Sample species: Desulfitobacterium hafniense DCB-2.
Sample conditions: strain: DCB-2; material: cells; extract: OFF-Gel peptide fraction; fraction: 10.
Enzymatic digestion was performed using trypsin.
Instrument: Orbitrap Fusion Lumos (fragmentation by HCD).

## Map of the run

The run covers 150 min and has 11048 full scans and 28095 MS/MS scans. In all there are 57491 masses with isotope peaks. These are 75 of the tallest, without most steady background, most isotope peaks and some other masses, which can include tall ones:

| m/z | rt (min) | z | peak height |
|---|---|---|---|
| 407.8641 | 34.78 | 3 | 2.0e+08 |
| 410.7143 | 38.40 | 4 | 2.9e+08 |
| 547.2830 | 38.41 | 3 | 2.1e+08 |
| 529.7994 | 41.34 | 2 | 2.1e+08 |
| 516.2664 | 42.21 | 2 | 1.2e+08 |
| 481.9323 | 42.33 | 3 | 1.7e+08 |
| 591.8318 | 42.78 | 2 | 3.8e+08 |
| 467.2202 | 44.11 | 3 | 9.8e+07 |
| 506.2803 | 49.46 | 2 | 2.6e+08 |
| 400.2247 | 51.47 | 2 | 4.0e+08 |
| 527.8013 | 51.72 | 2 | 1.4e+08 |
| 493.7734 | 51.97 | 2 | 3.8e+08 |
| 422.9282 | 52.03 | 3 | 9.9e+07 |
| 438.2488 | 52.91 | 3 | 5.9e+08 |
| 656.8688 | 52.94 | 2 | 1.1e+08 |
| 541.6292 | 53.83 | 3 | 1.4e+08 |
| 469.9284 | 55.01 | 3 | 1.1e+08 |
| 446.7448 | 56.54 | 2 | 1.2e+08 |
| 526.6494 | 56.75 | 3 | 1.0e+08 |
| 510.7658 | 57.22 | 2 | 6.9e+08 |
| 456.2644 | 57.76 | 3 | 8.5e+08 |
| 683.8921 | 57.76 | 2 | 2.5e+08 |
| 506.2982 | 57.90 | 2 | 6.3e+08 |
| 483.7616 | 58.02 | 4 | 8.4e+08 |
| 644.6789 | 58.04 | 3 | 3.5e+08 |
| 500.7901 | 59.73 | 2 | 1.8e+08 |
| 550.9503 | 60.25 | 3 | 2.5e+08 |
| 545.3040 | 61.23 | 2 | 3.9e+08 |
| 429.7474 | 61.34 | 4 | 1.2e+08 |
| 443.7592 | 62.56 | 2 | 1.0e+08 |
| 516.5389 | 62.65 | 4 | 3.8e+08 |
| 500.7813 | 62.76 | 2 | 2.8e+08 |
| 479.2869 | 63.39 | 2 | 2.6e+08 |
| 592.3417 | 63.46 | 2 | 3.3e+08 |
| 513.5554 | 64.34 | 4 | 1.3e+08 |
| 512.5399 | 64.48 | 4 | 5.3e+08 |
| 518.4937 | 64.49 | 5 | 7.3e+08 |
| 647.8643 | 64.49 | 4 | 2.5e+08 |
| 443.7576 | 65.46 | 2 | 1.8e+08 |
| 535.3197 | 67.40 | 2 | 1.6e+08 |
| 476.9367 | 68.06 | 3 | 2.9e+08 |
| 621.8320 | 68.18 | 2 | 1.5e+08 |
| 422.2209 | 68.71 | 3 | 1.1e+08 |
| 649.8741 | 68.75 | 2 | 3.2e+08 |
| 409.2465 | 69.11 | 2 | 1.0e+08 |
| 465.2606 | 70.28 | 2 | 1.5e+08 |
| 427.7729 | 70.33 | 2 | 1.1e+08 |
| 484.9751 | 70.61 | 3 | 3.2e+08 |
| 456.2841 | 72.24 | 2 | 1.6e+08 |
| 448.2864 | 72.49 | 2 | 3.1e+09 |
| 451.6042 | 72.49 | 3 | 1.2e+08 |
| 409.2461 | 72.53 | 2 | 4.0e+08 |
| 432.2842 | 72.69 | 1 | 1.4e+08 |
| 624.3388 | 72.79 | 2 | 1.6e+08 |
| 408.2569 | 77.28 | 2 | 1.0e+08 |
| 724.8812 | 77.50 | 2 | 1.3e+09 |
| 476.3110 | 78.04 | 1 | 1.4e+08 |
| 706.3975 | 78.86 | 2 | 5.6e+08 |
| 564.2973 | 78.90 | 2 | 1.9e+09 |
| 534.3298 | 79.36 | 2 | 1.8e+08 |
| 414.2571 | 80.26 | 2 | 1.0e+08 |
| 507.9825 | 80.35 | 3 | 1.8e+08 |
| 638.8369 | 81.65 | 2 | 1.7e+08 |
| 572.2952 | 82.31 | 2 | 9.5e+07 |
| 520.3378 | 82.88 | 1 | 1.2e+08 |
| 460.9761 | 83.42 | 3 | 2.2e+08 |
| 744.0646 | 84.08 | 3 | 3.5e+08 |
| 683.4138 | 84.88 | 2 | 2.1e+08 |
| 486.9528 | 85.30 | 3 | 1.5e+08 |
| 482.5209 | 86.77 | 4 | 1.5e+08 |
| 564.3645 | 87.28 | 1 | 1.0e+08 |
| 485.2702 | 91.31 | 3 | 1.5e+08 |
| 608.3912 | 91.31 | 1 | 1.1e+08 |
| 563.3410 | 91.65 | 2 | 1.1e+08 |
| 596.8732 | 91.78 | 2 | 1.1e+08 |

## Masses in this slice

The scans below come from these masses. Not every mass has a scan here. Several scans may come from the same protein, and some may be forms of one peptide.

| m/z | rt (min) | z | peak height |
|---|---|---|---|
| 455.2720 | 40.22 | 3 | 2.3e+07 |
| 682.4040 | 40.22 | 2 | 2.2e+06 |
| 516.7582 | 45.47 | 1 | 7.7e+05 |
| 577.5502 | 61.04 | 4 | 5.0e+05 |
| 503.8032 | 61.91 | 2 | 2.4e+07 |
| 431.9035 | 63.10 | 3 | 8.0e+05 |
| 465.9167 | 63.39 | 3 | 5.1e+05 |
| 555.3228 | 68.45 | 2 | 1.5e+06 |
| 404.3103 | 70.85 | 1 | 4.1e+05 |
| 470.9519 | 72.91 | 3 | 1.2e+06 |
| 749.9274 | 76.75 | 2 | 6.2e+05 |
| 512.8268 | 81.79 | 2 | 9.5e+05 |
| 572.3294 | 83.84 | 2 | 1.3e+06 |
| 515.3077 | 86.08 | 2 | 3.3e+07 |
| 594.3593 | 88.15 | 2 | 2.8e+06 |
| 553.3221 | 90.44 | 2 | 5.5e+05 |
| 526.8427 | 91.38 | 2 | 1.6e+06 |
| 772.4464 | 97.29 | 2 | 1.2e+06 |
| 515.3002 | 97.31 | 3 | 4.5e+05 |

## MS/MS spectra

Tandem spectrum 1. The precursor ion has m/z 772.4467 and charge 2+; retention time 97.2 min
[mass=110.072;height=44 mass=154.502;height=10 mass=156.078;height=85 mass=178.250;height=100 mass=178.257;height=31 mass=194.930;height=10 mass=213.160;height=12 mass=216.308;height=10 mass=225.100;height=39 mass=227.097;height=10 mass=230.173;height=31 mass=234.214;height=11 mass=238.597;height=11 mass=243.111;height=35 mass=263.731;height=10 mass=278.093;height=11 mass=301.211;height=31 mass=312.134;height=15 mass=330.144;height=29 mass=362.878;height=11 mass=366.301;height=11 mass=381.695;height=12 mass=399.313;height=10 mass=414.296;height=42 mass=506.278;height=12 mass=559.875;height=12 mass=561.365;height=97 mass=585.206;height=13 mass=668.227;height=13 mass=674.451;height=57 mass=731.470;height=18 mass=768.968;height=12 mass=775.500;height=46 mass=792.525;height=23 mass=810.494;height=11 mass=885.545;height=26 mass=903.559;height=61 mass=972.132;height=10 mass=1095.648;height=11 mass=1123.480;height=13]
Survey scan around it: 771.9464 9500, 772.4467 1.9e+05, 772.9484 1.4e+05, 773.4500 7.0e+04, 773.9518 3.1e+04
Ions assigned: 156.078 (y1), 243.111 (y2), 330.144 (y3), 301.211 (b1), 414.296 (b2), 561.365 (b3), 674.451 (b4), 775.500 (b5), 903.559 (b6), 225.100 (y2-H2O), 312.134 (y3-H2O), 885.545 (b6-H2O), 110.072 (H immonium), 230.173 (tag ion)
Best match: (tmt)-ALFLTQPTISSH
Conf.: 0.99
Protein: Transcriptional regulator, LysR family (Dhaf_1115, B8FZV1)

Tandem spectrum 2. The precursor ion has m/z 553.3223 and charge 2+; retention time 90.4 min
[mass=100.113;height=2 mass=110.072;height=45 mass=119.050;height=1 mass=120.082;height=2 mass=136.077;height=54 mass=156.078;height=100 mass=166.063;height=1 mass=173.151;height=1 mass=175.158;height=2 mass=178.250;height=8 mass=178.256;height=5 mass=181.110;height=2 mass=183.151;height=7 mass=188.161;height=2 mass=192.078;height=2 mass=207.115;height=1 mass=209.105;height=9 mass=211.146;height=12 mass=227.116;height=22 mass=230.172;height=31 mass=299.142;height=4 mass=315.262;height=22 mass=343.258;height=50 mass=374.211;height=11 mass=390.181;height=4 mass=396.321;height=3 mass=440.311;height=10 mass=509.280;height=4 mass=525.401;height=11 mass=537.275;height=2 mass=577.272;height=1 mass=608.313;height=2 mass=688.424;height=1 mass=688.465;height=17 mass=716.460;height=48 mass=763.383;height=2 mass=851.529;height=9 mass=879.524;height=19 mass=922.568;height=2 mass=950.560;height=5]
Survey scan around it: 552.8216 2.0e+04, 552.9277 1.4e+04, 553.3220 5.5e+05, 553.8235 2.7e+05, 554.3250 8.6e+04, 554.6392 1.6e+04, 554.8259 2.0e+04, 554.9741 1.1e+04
Ions assigned: 156.078 (y1), 227.116 (y2), 390.181 (y3), 763.383 (y6), 343.258 (b1), 440.311 (b2), 716.460 (b4), 879.524 (b5), 950.560 (b6), 209.105 (y2-H2O), 315.262 (a1), 525.401 (a3), 688.465 (a4), 851.529 (a5), 922.568 (a6), 183.151 (int. PL-CO), 211.146 (int. PL), 374.211 (int. PLY), 537.275 (int. PLYY), 608.313 (int. PLYYA), 110.072 (H immonium), 136.077 (Y immonium), 230.172 (tag ion)
Best match: (tmt)-LPLYYAH
Conf.: 0.95
Protein: Arylsulfotransferase (Dhaf_3734, B8FRJ0)

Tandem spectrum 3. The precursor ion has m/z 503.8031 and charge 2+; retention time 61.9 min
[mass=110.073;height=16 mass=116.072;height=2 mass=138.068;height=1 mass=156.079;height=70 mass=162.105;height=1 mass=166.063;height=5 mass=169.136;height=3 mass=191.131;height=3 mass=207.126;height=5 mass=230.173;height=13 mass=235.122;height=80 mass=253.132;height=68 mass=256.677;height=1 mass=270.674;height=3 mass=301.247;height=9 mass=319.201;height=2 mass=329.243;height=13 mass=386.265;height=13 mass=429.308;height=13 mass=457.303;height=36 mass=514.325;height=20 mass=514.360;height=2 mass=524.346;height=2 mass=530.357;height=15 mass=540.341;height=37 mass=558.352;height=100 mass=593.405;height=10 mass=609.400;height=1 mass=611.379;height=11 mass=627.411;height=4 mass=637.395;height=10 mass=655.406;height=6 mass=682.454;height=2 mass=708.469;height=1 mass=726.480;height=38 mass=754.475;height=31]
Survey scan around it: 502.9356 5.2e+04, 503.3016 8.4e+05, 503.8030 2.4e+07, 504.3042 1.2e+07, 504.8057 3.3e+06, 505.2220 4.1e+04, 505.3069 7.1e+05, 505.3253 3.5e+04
Ions assigned: 156.079 (y1), 253.132 (y2), 329.243 (b1), 386.265 (b2), 457.303 (b3), 558.352 (b4), 655.406 (b5), 754.475 (b6), 138.068 (y1-H2O), 235.122 (y2-H2O), 540.341 (b4-H2O), 637.395 (b5-H2O), 301.247 (a1), 429.308 (a3), 530.357 (a4), 627.411 (a5), 726.480 (a6), 110.073 (H immonium), 230.173 (tag ion)
Best match: (tmt)-VGATPVPH
Conf.: 0.99
Protein: Lipoprotein (Dhaf_1485, B8FP12)

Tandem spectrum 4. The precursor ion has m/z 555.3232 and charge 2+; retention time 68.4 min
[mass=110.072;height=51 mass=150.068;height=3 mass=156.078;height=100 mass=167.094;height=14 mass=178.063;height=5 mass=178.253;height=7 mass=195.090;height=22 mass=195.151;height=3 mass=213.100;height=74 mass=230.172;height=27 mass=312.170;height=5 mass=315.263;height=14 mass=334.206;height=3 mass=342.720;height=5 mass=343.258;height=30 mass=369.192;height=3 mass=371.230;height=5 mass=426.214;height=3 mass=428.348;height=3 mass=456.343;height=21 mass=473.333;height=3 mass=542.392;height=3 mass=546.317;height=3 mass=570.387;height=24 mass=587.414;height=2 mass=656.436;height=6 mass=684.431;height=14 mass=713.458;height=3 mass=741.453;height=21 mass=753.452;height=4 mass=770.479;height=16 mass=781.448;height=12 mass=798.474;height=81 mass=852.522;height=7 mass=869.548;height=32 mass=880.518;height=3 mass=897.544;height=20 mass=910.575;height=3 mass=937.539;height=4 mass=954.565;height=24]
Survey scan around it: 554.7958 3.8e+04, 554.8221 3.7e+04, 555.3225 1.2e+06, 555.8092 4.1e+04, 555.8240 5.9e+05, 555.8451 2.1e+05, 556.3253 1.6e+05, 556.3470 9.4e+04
Ions assigned: 156.078 (y1), 213.100 (y2), 312.170 (y3), 369.192 (y4), 426.214 (y5), 343.258 (b1), 456.343 (b2), 570.387 (b3), 684.431 (b4), 741.453 (b5), 798.474 (b6), 897.544 (b7), 954.565 (b8), 195.090 (y2-H2O), 781.448 (b6-NH3), 880.518 (b7-NH3), 937.539 (b8-NH3), 315.263 (a1), 428.348 (a2), 542.392 (a3), 656.436 (a4), 713.458 (a5), 770.479 (a6), 869.548 (a7), 546.317 (prec-H2O++), 110.072 (H immonium), 230.172 (tag ion)
Best match: (tmt)-LLNNGGVGH
Conf.: 0.99
Protein: Acetaldehyde dehydrogenase (Acetylating) (Dhaf_4892, B8G0F0)

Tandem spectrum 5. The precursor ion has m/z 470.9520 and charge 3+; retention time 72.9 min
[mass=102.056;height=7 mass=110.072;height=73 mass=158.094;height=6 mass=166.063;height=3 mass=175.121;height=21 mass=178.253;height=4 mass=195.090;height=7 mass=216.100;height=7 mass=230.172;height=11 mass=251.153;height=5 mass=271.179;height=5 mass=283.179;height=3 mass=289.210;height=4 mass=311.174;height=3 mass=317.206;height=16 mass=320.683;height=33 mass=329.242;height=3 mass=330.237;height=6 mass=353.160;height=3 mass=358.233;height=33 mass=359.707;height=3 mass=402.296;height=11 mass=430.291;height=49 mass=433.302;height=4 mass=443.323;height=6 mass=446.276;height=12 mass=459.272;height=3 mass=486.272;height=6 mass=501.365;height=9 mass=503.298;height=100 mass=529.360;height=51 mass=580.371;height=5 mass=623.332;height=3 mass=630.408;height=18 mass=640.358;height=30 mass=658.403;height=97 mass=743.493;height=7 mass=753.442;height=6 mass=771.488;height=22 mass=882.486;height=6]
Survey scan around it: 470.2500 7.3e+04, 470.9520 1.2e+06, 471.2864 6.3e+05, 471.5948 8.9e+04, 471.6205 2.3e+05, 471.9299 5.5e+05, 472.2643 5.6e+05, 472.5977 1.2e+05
Ions assigned: 175.121 (y1), 446.276 (y4), 503.298 (y5), 640.358 (y6), 320.683 (y6++), 753.442 (y7), 882.486 (y8), 317.206 (b1), 430.291 (b2), 529.360 (b3), 658.403 (b4), 771.488 (b5), 158.094 (y1-NH3), 271.179 (y2-NH3), 486.272 (y5-NH3), 623.332 (y6-NH3), 289.210 (a1), 402.296 (a2), 501.365 (a3), 630.408 (a4), 743.493 (a5), 195.090 (int. HG), 216.100 (int. GGT), 251.153 (int. LH), 353.160 (int. HGGT), 102.056 (E immonium), 110.072 (H immonium), 230.172 (tag ion)
Best match: (tmt)-SLVELHGGTLR
Conf.: 0.99
Protein: histidine kinase (Dhaf_1006, B8FYH9)

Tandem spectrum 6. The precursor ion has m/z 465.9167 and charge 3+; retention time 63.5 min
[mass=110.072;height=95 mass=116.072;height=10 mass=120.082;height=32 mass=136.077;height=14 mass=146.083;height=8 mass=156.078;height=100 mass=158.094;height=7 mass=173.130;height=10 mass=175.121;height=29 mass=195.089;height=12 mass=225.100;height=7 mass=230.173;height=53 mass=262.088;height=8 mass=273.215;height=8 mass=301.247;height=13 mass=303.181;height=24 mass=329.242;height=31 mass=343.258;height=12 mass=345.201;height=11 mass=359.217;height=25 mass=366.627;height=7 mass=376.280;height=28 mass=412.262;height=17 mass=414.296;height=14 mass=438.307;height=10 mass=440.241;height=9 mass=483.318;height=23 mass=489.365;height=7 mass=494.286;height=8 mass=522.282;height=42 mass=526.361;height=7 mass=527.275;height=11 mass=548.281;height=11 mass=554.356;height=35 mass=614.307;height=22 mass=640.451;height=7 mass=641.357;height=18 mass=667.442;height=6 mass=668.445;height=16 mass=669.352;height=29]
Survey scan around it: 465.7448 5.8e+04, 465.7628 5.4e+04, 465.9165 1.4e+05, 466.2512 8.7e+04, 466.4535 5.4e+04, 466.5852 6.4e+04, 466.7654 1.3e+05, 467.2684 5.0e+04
Ions assigned: 175.121 (y1), 303.181 (y3), 440.241 (y4), 527.275 (y5), 614.307 (y6), 359.217 (b1), 522.282 (b2), 669.352 (b3), 158.094 (y1-NH3), 494.286 (a2), 641.357 (a3), 195.089 (int. HG), 225.100 (int. SH), 110.072 (H immonium), 120.082 (F immonium), 136.077 (Y immonium), 230.173 (tag ion)
Best match: (tmt)-EYFISSHGAR
Conf.: 0.99
Protein: DNA-directed RNA polymerase subunit beta' (rpoC, Q250N9)

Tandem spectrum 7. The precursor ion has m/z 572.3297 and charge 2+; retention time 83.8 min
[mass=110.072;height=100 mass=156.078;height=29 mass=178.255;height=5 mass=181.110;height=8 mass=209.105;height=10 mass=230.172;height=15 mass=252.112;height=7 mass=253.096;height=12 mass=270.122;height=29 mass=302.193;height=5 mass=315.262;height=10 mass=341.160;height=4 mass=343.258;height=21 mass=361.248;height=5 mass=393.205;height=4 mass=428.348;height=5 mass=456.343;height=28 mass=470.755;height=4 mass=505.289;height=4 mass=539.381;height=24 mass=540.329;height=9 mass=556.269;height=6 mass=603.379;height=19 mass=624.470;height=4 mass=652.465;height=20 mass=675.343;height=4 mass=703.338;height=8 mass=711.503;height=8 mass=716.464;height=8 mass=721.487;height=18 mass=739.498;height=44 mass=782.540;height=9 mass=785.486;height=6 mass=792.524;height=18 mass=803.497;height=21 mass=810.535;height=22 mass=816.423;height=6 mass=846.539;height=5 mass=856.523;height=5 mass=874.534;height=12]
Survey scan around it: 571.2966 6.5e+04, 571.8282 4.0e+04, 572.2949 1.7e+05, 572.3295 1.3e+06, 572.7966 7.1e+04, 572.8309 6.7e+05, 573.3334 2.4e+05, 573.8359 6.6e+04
Ions assigned: 270.122 (y2), 341.160 (y3), 343.258 (b1), 456.343 (b2), 603.379 (b3), 716.464 (b4), 803.497 (b5), 874.534 (b6), 252.112 (y2-H2O), 253.096 (y2-NH3), 539.381 (b3-CH4SO), 652.465 (b4-CH4SO), 739.498 (b5-CH4SO), 785.486 (b5-H2O), 810.535 (b6-CH4SO), 856.523 (b6-H2O), 315.262 (a1), 428.348 (a2), 846.539 (a6), 540.329 (prec-CH4SO++), 181.110 (int. AH-CO), 209.105 (int. AH), 110.072 (H immonium), 230.172 (tag ion)
Best match: (tmt)-LLM(ox)LSAHN
Conf.: 0.99
Protein: DNA-directed RNA polymerase subunit beta' (rpoC, Q250N9)

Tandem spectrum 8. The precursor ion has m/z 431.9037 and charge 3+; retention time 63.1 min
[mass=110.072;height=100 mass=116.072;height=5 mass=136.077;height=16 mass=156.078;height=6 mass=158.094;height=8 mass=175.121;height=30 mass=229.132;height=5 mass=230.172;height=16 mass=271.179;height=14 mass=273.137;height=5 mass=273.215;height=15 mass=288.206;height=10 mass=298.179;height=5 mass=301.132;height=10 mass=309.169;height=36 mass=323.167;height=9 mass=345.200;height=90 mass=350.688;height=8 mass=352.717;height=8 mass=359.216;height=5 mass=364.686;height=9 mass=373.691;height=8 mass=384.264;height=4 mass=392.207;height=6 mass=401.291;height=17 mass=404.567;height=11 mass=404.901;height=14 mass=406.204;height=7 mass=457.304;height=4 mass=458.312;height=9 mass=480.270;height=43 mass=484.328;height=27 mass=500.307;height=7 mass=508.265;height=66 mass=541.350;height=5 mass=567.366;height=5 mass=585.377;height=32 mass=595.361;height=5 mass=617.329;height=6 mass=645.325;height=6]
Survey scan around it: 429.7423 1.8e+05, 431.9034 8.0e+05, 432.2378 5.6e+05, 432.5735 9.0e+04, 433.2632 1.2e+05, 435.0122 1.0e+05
Ions assigned: 175.121 (y1), 288.206 (y2), 401.291 (y3), 345.200 (b1), 508.265 (b2), 645.325 (b3), 323.167 (b3++), 373.691 (b4++), 158.094 (y1-NH3), 271.179 (y2-NH3), 384.264 (y3-NH3), 484.328 (y4-CH4SO), 585.377 (y5-CH4SO), 364.686 (b4-H2O++), 480.270 (a2), 617.329 (a3), 273.137 (int. YH-CO), 301.132 (int. YH), 110.072 (H immonium), 136.077 (Y immonium), 230.172 (tag ion)
Best match: (tmt)-DYHTM(ox)LLR
Conf.: 0.99
Protein: Prokaryotic membrane lipoprotein lipid attachment site profile (Dhaf_2095, B8FRZ3)

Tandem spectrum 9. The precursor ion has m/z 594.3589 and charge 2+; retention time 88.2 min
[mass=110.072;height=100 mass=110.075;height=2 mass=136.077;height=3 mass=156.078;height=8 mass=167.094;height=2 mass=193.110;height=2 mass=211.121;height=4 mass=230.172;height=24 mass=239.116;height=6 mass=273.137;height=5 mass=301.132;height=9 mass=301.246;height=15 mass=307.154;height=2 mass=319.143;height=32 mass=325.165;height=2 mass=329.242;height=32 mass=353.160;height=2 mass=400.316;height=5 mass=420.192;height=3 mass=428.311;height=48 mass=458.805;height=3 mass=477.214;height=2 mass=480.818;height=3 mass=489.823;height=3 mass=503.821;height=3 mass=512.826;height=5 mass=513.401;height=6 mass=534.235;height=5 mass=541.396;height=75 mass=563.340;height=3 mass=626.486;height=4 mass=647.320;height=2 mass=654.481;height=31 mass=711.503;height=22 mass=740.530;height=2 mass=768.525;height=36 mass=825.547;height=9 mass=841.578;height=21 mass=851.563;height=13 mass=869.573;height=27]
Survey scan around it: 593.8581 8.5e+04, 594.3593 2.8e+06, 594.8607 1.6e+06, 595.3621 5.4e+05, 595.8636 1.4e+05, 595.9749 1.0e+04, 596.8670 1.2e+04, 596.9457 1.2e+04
Ions assigned: 319.143 (y2), 420.192 (y3), 477.214 (y4), 534.235 (y5), 647.320 (y6), 329.242 (b1), 428.311 (b2), 541.396 (b3), 654.481 (b4), 711.503 (b5), 768.525 (b6), 869.573 (b7), 503.821 (b8++), 301.132 (y2-H2O), 851.563 (b7-H2O), 301.246 (a1), 400.316 (a2), 513.401 (a3), 626.486 (a4), 740.530 (a6), 841.578 (a7), 211.121 (int. TH-CO), 239.116 (int. TH), 353.160 (int. GGTH), 110.072 (H immonium), 136.077 (Y immonium), 230.172 (tag ion)
Best match: (tmt)-VVLIGGTHY
Conf.: 0.99
Protein: Phosphoenolpyruvate carboxykinase (ATP) (pckA, B8FZX0)

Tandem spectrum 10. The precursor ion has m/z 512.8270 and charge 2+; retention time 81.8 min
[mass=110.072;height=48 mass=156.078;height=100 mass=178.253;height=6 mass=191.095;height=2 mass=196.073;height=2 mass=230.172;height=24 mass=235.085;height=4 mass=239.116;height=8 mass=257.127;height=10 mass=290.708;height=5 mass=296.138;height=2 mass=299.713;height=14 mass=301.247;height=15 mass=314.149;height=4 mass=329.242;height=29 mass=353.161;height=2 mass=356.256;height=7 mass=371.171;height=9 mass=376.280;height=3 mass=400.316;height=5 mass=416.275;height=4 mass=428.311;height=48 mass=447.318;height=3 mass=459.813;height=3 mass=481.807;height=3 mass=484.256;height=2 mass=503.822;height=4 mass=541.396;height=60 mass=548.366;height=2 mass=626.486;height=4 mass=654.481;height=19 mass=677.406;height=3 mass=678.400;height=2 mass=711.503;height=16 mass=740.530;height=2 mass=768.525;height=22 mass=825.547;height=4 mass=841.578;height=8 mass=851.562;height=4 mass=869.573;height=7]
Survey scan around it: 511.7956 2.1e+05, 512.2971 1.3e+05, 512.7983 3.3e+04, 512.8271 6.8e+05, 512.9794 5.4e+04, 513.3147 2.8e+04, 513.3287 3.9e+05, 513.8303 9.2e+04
Relative to scan 9, this peptide measures about 163.06 Da lighter. The peaks in common include scan 9's b1, b2, b3, b4, b5, b6 and b7. Shifted by that mass: that scan's y2 to 156.078 (y1 here), y3 to 257.127 (y2 here), y4 to 314.149 (y3 here), y5 to 371.171 (y4 here), y6 to 484.256 (y5 here).
Ions assigned: 156.078 (y1), 257.127 (y2), 314.149 (y3), 371.171 (y4), 484.256 (y5), 329.242 (b1), 428.311 (b2), 541.396 (b3), 654.481 (b4), 711.503 (b5), 768.525 (b6), 869.573 (b7), 239.116 (y2-H2O), 296.138 (y3-H2O), 353.161 (y4-H2O), 678.400 (y7-H2O), 851.562 (b7-H2O), 301.247 (a1), 400.316 (a2), 626.486 (a4), 740.530 (a6), 841.578 (a7), 503.822 (prec-H2O++), 110.072 (H immonium), 230.172 (tag ion)
Best match: (tmt)-VVLIGGTH
Conf.: 0.99
Protein: Phosphoenolpyruvate carboxykinase (ATP) (pckA, B8FZX0)

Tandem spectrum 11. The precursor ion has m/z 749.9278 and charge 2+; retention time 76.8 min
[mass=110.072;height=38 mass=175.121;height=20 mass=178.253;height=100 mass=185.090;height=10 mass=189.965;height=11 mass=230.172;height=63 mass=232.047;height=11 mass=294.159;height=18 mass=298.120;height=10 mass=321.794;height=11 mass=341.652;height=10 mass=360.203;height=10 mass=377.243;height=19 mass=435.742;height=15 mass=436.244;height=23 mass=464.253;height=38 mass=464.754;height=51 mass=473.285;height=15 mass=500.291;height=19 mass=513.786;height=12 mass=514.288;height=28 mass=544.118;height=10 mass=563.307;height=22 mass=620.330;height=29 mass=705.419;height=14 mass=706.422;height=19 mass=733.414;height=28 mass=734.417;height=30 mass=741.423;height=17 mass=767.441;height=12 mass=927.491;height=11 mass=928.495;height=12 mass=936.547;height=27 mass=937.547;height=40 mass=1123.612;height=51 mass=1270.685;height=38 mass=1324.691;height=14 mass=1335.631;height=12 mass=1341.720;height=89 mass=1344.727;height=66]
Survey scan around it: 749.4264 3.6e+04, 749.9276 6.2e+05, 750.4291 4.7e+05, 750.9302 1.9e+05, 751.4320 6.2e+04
Ions assigned: 175.121 (y1), 360.203 (y3), 473.285 (y4), 936.547 (y9), 377.243 (b1), 563.307 (b3), 620.330 (b4), 733.414 (b5), 435.742 (b6++), 927.491 (b7), 464.253 (b7++), 513.786 (b8++), 705.419 (a5), 294.159 (int. HGV), 110.072 (H immonium), 230.172 (tag ion), 928.495 (b7 13C)
Best match: (tmt)-FGEGLHGVIQGR
Conf.: 0.99
Protein: Glycogen synthase (glgA, B8G1G3)

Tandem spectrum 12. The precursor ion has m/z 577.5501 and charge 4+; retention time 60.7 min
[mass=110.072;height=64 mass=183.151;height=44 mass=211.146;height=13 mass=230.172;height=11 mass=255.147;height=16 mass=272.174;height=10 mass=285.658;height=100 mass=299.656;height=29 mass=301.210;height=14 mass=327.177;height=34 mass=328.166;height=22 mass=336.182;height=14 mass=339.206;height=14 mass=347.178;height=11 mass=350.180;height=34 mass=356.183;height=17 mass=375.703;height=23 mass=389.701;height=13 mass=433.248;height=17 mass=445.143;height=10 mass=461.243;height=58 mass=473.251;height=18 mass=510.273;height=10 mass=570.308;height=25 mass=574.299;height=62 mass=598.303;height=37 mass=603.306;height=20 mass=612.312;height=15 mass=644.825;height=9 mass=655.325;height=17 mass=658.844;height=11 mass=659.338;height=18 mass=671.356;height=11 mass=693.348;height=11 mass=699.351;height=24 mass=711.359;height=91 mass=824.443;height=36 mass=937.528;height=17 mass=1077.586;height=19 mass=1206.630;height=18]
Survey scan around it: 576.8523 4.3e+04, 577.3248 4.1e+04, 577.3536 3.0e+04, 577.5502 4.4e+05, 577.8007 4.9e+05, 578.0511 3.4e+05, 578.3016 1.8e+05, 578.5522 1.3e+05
Ions assigned: 272.174 (y2), 473.251 (y4), 574.299 (y5), 711.359 (y6), 356.183 (y6++), 824.443 (y7), 937.528 (y8), 301.210 (b1), 461.243 (b2), 598.303 (b3), 299.656 (b3++), 699.351 (b4), 350.180 (b4++), 612.312 (b9++), 255.147 (y2-NH3), 693.348 (y6-H2O), 347.178 (y6-H2O++), 1077.586 (y10-CH4SO), 1206.630 (y11-CH4SO), 389.701 (b5-H2O++), 510.273 (b7-H2O++), 603.306 (b9-H2O++), 433.248 (a2), 570.308 (a3), 671.356 (a4), 183.151 (int. PI-CO), 211.146 (int. PI), 339.206 (int. PIQ), 110.072 (H immonium), 230.172 (tag ion)
Best match: (tmt)-AC(cam)HTPIQEGM(ox)IIHTNSPR
Conf.: 0.99
Protein: Hydrogenase, Fe-only (Dhaf_2037, B8FRF9)

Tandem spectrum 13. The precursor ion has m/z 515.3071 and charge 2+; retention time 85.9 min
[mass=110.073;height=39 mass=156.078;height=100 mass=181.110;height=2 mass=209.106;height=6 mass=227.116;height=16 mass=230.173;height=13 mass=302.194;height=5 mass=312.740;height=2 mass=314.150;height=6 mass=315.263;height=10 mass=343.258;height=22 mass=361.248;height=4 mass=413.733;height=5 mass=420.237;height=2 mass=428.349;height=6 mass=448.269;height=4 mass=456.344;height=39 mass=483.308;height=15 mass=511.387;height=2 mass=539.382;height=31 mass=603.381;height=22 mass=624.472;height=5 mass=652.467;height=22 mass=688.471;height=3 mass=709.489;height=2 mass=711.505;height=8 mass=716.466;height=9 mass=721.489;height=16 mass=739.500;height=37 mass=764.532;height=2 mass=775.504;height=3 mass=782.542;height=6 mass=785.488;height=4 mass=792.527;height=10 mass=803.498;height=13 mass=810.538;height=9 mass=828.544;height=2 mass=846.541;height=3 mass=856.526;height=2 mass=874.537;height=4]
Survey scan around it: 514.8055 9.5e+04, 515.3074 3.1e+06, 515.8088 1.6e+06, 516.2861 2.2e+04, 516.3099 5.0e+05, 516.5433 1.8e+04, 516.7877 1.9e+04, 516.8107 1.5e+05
Against scan 7, this peptide measures about 114.05 Da lighter. Recurring here: that scan's b1, b2, b3, b4, b5 and b6. Moved by the same mass: scan 7's y2 to 156.078 (y1 here), y3 to 227.116 (y2 here).
Ions assigned: 156.078 (y1), 227.116 (y2), 314.150 (y3), 343.258 (b1), 456.344 (b2), 603.381 (b3), 716.466 (b4), 803.498 (b5), 874.537 (b6), 209.106 (y2-H2O), 539.382 (b3-CH4SO), 652.467 (b4-CH4SO), 739.500 (b5-CH4SO), 785.488 (b5-H2O), 810.538 (b6-CH4SO), 856.526 (b6-H2O), 315.263 (a1), 428.349 (a2), 688.471 (a4), 775.504 (a5), 846.541 (a6), 483.308 (prec-CH4SO++), 110.073 (H immonium), 230.173 (tag ion)
Best match: (tmt)-LLM(ox)LSAH
Conf.: 0.99
Protein: DNA-directed RNA polymerase subunit beta' (rpoC, Q250N9)

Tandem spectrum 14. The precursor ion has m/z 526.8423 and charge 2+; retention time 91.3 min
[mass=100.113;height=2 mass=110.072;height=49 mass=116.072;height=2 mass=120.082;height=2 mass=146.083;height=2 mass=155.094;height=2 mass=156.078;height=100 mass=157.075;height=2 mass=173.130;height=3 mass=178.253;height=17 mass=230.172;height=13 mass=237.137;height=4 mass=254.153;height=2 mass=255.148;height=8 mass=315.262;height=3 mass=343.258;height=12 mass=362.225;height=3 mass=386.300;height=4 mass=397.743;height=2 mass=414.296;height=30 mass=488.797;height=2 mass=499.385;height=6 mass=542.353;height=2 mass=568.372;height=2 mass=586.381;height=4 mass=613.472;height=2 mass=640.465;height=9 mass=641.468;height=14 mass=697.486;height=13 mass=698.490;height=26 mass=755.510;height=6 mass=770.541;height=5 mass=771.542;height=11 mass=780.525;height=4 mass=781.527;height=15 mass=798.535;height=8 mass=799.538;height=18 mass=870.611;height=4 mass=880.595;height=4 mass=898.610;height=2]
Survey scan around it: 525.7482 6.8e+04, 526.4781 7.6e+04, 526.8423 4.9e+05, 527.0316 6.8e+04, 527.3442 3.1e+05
Ions assigned: 156.078 (y1), 255.148 (y2), 343.258 (b1), 414.296 (b2), 640.465 (b4), 697.486 (b5), 798.535 (b6), 237.137 (y2-H2O), 780.525 (b6-H2O), 315.262 (a1), 386.300 (a2), 499.385 (a3), 770.541 (a6), 110.072 (H immonium), 230.172 (tag ion)
Best match: (tmt)-LAIIGTVH
Conf.: 0.99
Protein: Lipoprotein (Dhaf_1485, B8FP12)

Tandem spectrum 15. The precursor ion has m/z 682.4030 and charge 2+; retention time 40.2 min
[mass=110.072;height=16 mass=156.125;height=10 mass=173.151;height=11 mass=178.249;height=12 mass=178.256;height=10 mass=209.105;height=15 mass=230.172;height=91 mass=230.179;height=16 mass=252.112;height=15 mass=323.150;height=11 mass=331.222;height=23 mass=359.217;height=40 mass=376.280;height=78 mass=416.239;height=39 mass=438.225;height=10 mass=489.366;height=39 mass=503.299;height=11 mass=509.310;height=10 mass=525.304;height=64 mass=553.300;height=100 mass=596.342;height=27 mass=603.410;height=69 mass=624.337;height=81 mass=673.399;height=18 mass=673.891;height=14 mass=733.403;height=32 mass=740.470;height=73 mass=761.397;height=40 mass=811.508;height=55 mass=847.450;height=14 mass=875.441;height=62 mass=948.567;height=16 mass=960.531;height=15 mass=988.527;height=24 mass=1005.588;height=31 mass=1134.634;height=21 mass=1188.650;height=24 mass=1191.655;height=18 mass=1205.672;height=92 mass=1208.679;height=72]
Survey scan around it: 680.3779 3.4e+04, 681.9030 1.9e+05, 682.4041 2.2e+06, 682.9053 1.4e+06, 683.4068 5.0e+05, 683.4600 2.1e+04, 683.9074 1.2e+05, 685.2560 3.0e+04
Ions assigned: 376.280 (y1), 489.366 (y2), 603.410 (y3), 740.470 (y4), 811.508 (y5), 948.567 (y6), 1005.588 (y7), 503.299 (y7++), 359.217 (b1), 416.239 (b2), 553.300 (b3), 624.337 (b4), 761.397 (b5), 875.441 (b6), 438.225 (b6++), 988.527 (b7), 331.222 (a1), 525.304 (a3), 596.342 (a4), 733.403 (a5), 847.450 (a6), 960.531 (a7), 673.399 (prec-H2O++), 673.891 (prec-NH3++), 209.105 (int. HA), 252.112 (int. HN), 323.150 (int. AHN), 110.072 (H immonium), 230.172 (tag ion)
Best match: (tmt)-EGHAHNIK(tmt)
Conf.: 0.99
Protein: DNA-directed RNA polymerase subunit beta' (rpoC, Q250N9)

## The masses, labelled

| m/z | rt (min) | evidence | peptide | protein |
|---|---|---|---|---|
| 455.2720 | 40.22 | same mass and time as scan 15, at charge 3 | (tmt)-EGHAHNIK(tmt) | rpoC |
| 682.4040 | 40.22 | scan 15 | (tmt)-EGHAHNIK(tmt) | rpoC |
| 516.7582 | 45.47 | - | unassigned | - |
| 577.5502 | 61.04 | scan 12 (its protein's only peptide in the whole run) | (tmt)-AC(cam)HTPIQEGM(ox)IIHTNSPR | Hydrogenase, Fe-only (B8FRF9) (rests on one peptide) |
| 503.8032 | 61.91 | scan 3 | (tmt)-VGATPVPH | Lipoprotein (B8FP12) |
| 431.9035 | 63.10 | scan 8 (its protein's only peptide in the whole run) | (tmt)-DYHTM(ox)LLR | Prokaryotic membrane lipoprotein lipid attachment site profile (B8FRZ3) (rests on one peptide) |
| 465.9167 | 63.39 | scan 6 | (tmt)-EYFISSHGAR | rpoC |
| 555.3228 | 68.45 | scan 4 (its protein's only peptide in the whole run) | (tmt)-LLNNGGVGH | Acetaldehyde dehydrogenase (Acetylating) (B8G0F0) (rests on one peptide) |
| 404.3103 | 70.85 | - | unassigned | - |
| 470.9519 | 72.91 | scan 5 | (tmt)-SLVELHGGTLR | histidine kinase (B8FYH9) |
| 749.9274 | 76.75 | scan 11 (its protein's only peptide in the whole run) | (tmt)-FGEGLHGVIQGR | glgA (rests on one peptide) |
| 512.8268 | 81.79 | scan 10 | (tmt)-VVLIGGTH | pckA |
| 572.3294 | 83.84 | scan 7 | (tmt)-LLM(ox)LSAHN | rpoC |
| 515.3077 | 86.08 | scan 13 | (tmt)-LLM(ox)LSAH | rpoC |
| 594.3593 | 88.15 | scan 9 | (tmt)-VVLIGGTHY | pckA |
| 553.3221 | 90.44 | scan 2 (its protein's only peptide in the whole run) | (tmt)-LPLYYAH | Arylsulfotransferase (B8FRJ0) (rests on one peptide) |
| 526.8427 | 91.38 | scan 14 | (tmt)-LAIIGTVH | Lipoprotein (B8FP12) |
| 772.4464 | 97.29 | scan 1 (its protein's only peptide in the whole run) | (tmt)-ALFLTQPTISSH | Transcriptional regulator, LysR family (B8FZV1) (rests on one peptide) |
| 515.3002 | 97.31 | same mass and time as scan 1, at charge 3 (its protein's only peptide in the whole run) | (tmt)-ALFLTQPTISSH | Transcriptional regulator, LysR family (B8FZV1) (rests on one peptide) |

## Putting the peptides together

- Scans 3 and 14: 2 peptides of Lipoprotein (Dhaf_1485, B8FP12). These scans cover residues 47-54 and 113-120 of its 281 residues.
- Scans 6, 7, 13 and 15: 4 peptides of DNA-directed RNA polymerase subunit beta' (rpoC, Q250N9). These scans cover residues 383-390, 477-484 and 737-746 of its 1161 residues.
- Scans 9 and 10: 2 peptides of Phosphoenolpyruvate carboxykinase (ATP) (pckA, B8FZX0). These scans cover residues 170-178 of its 513 residues.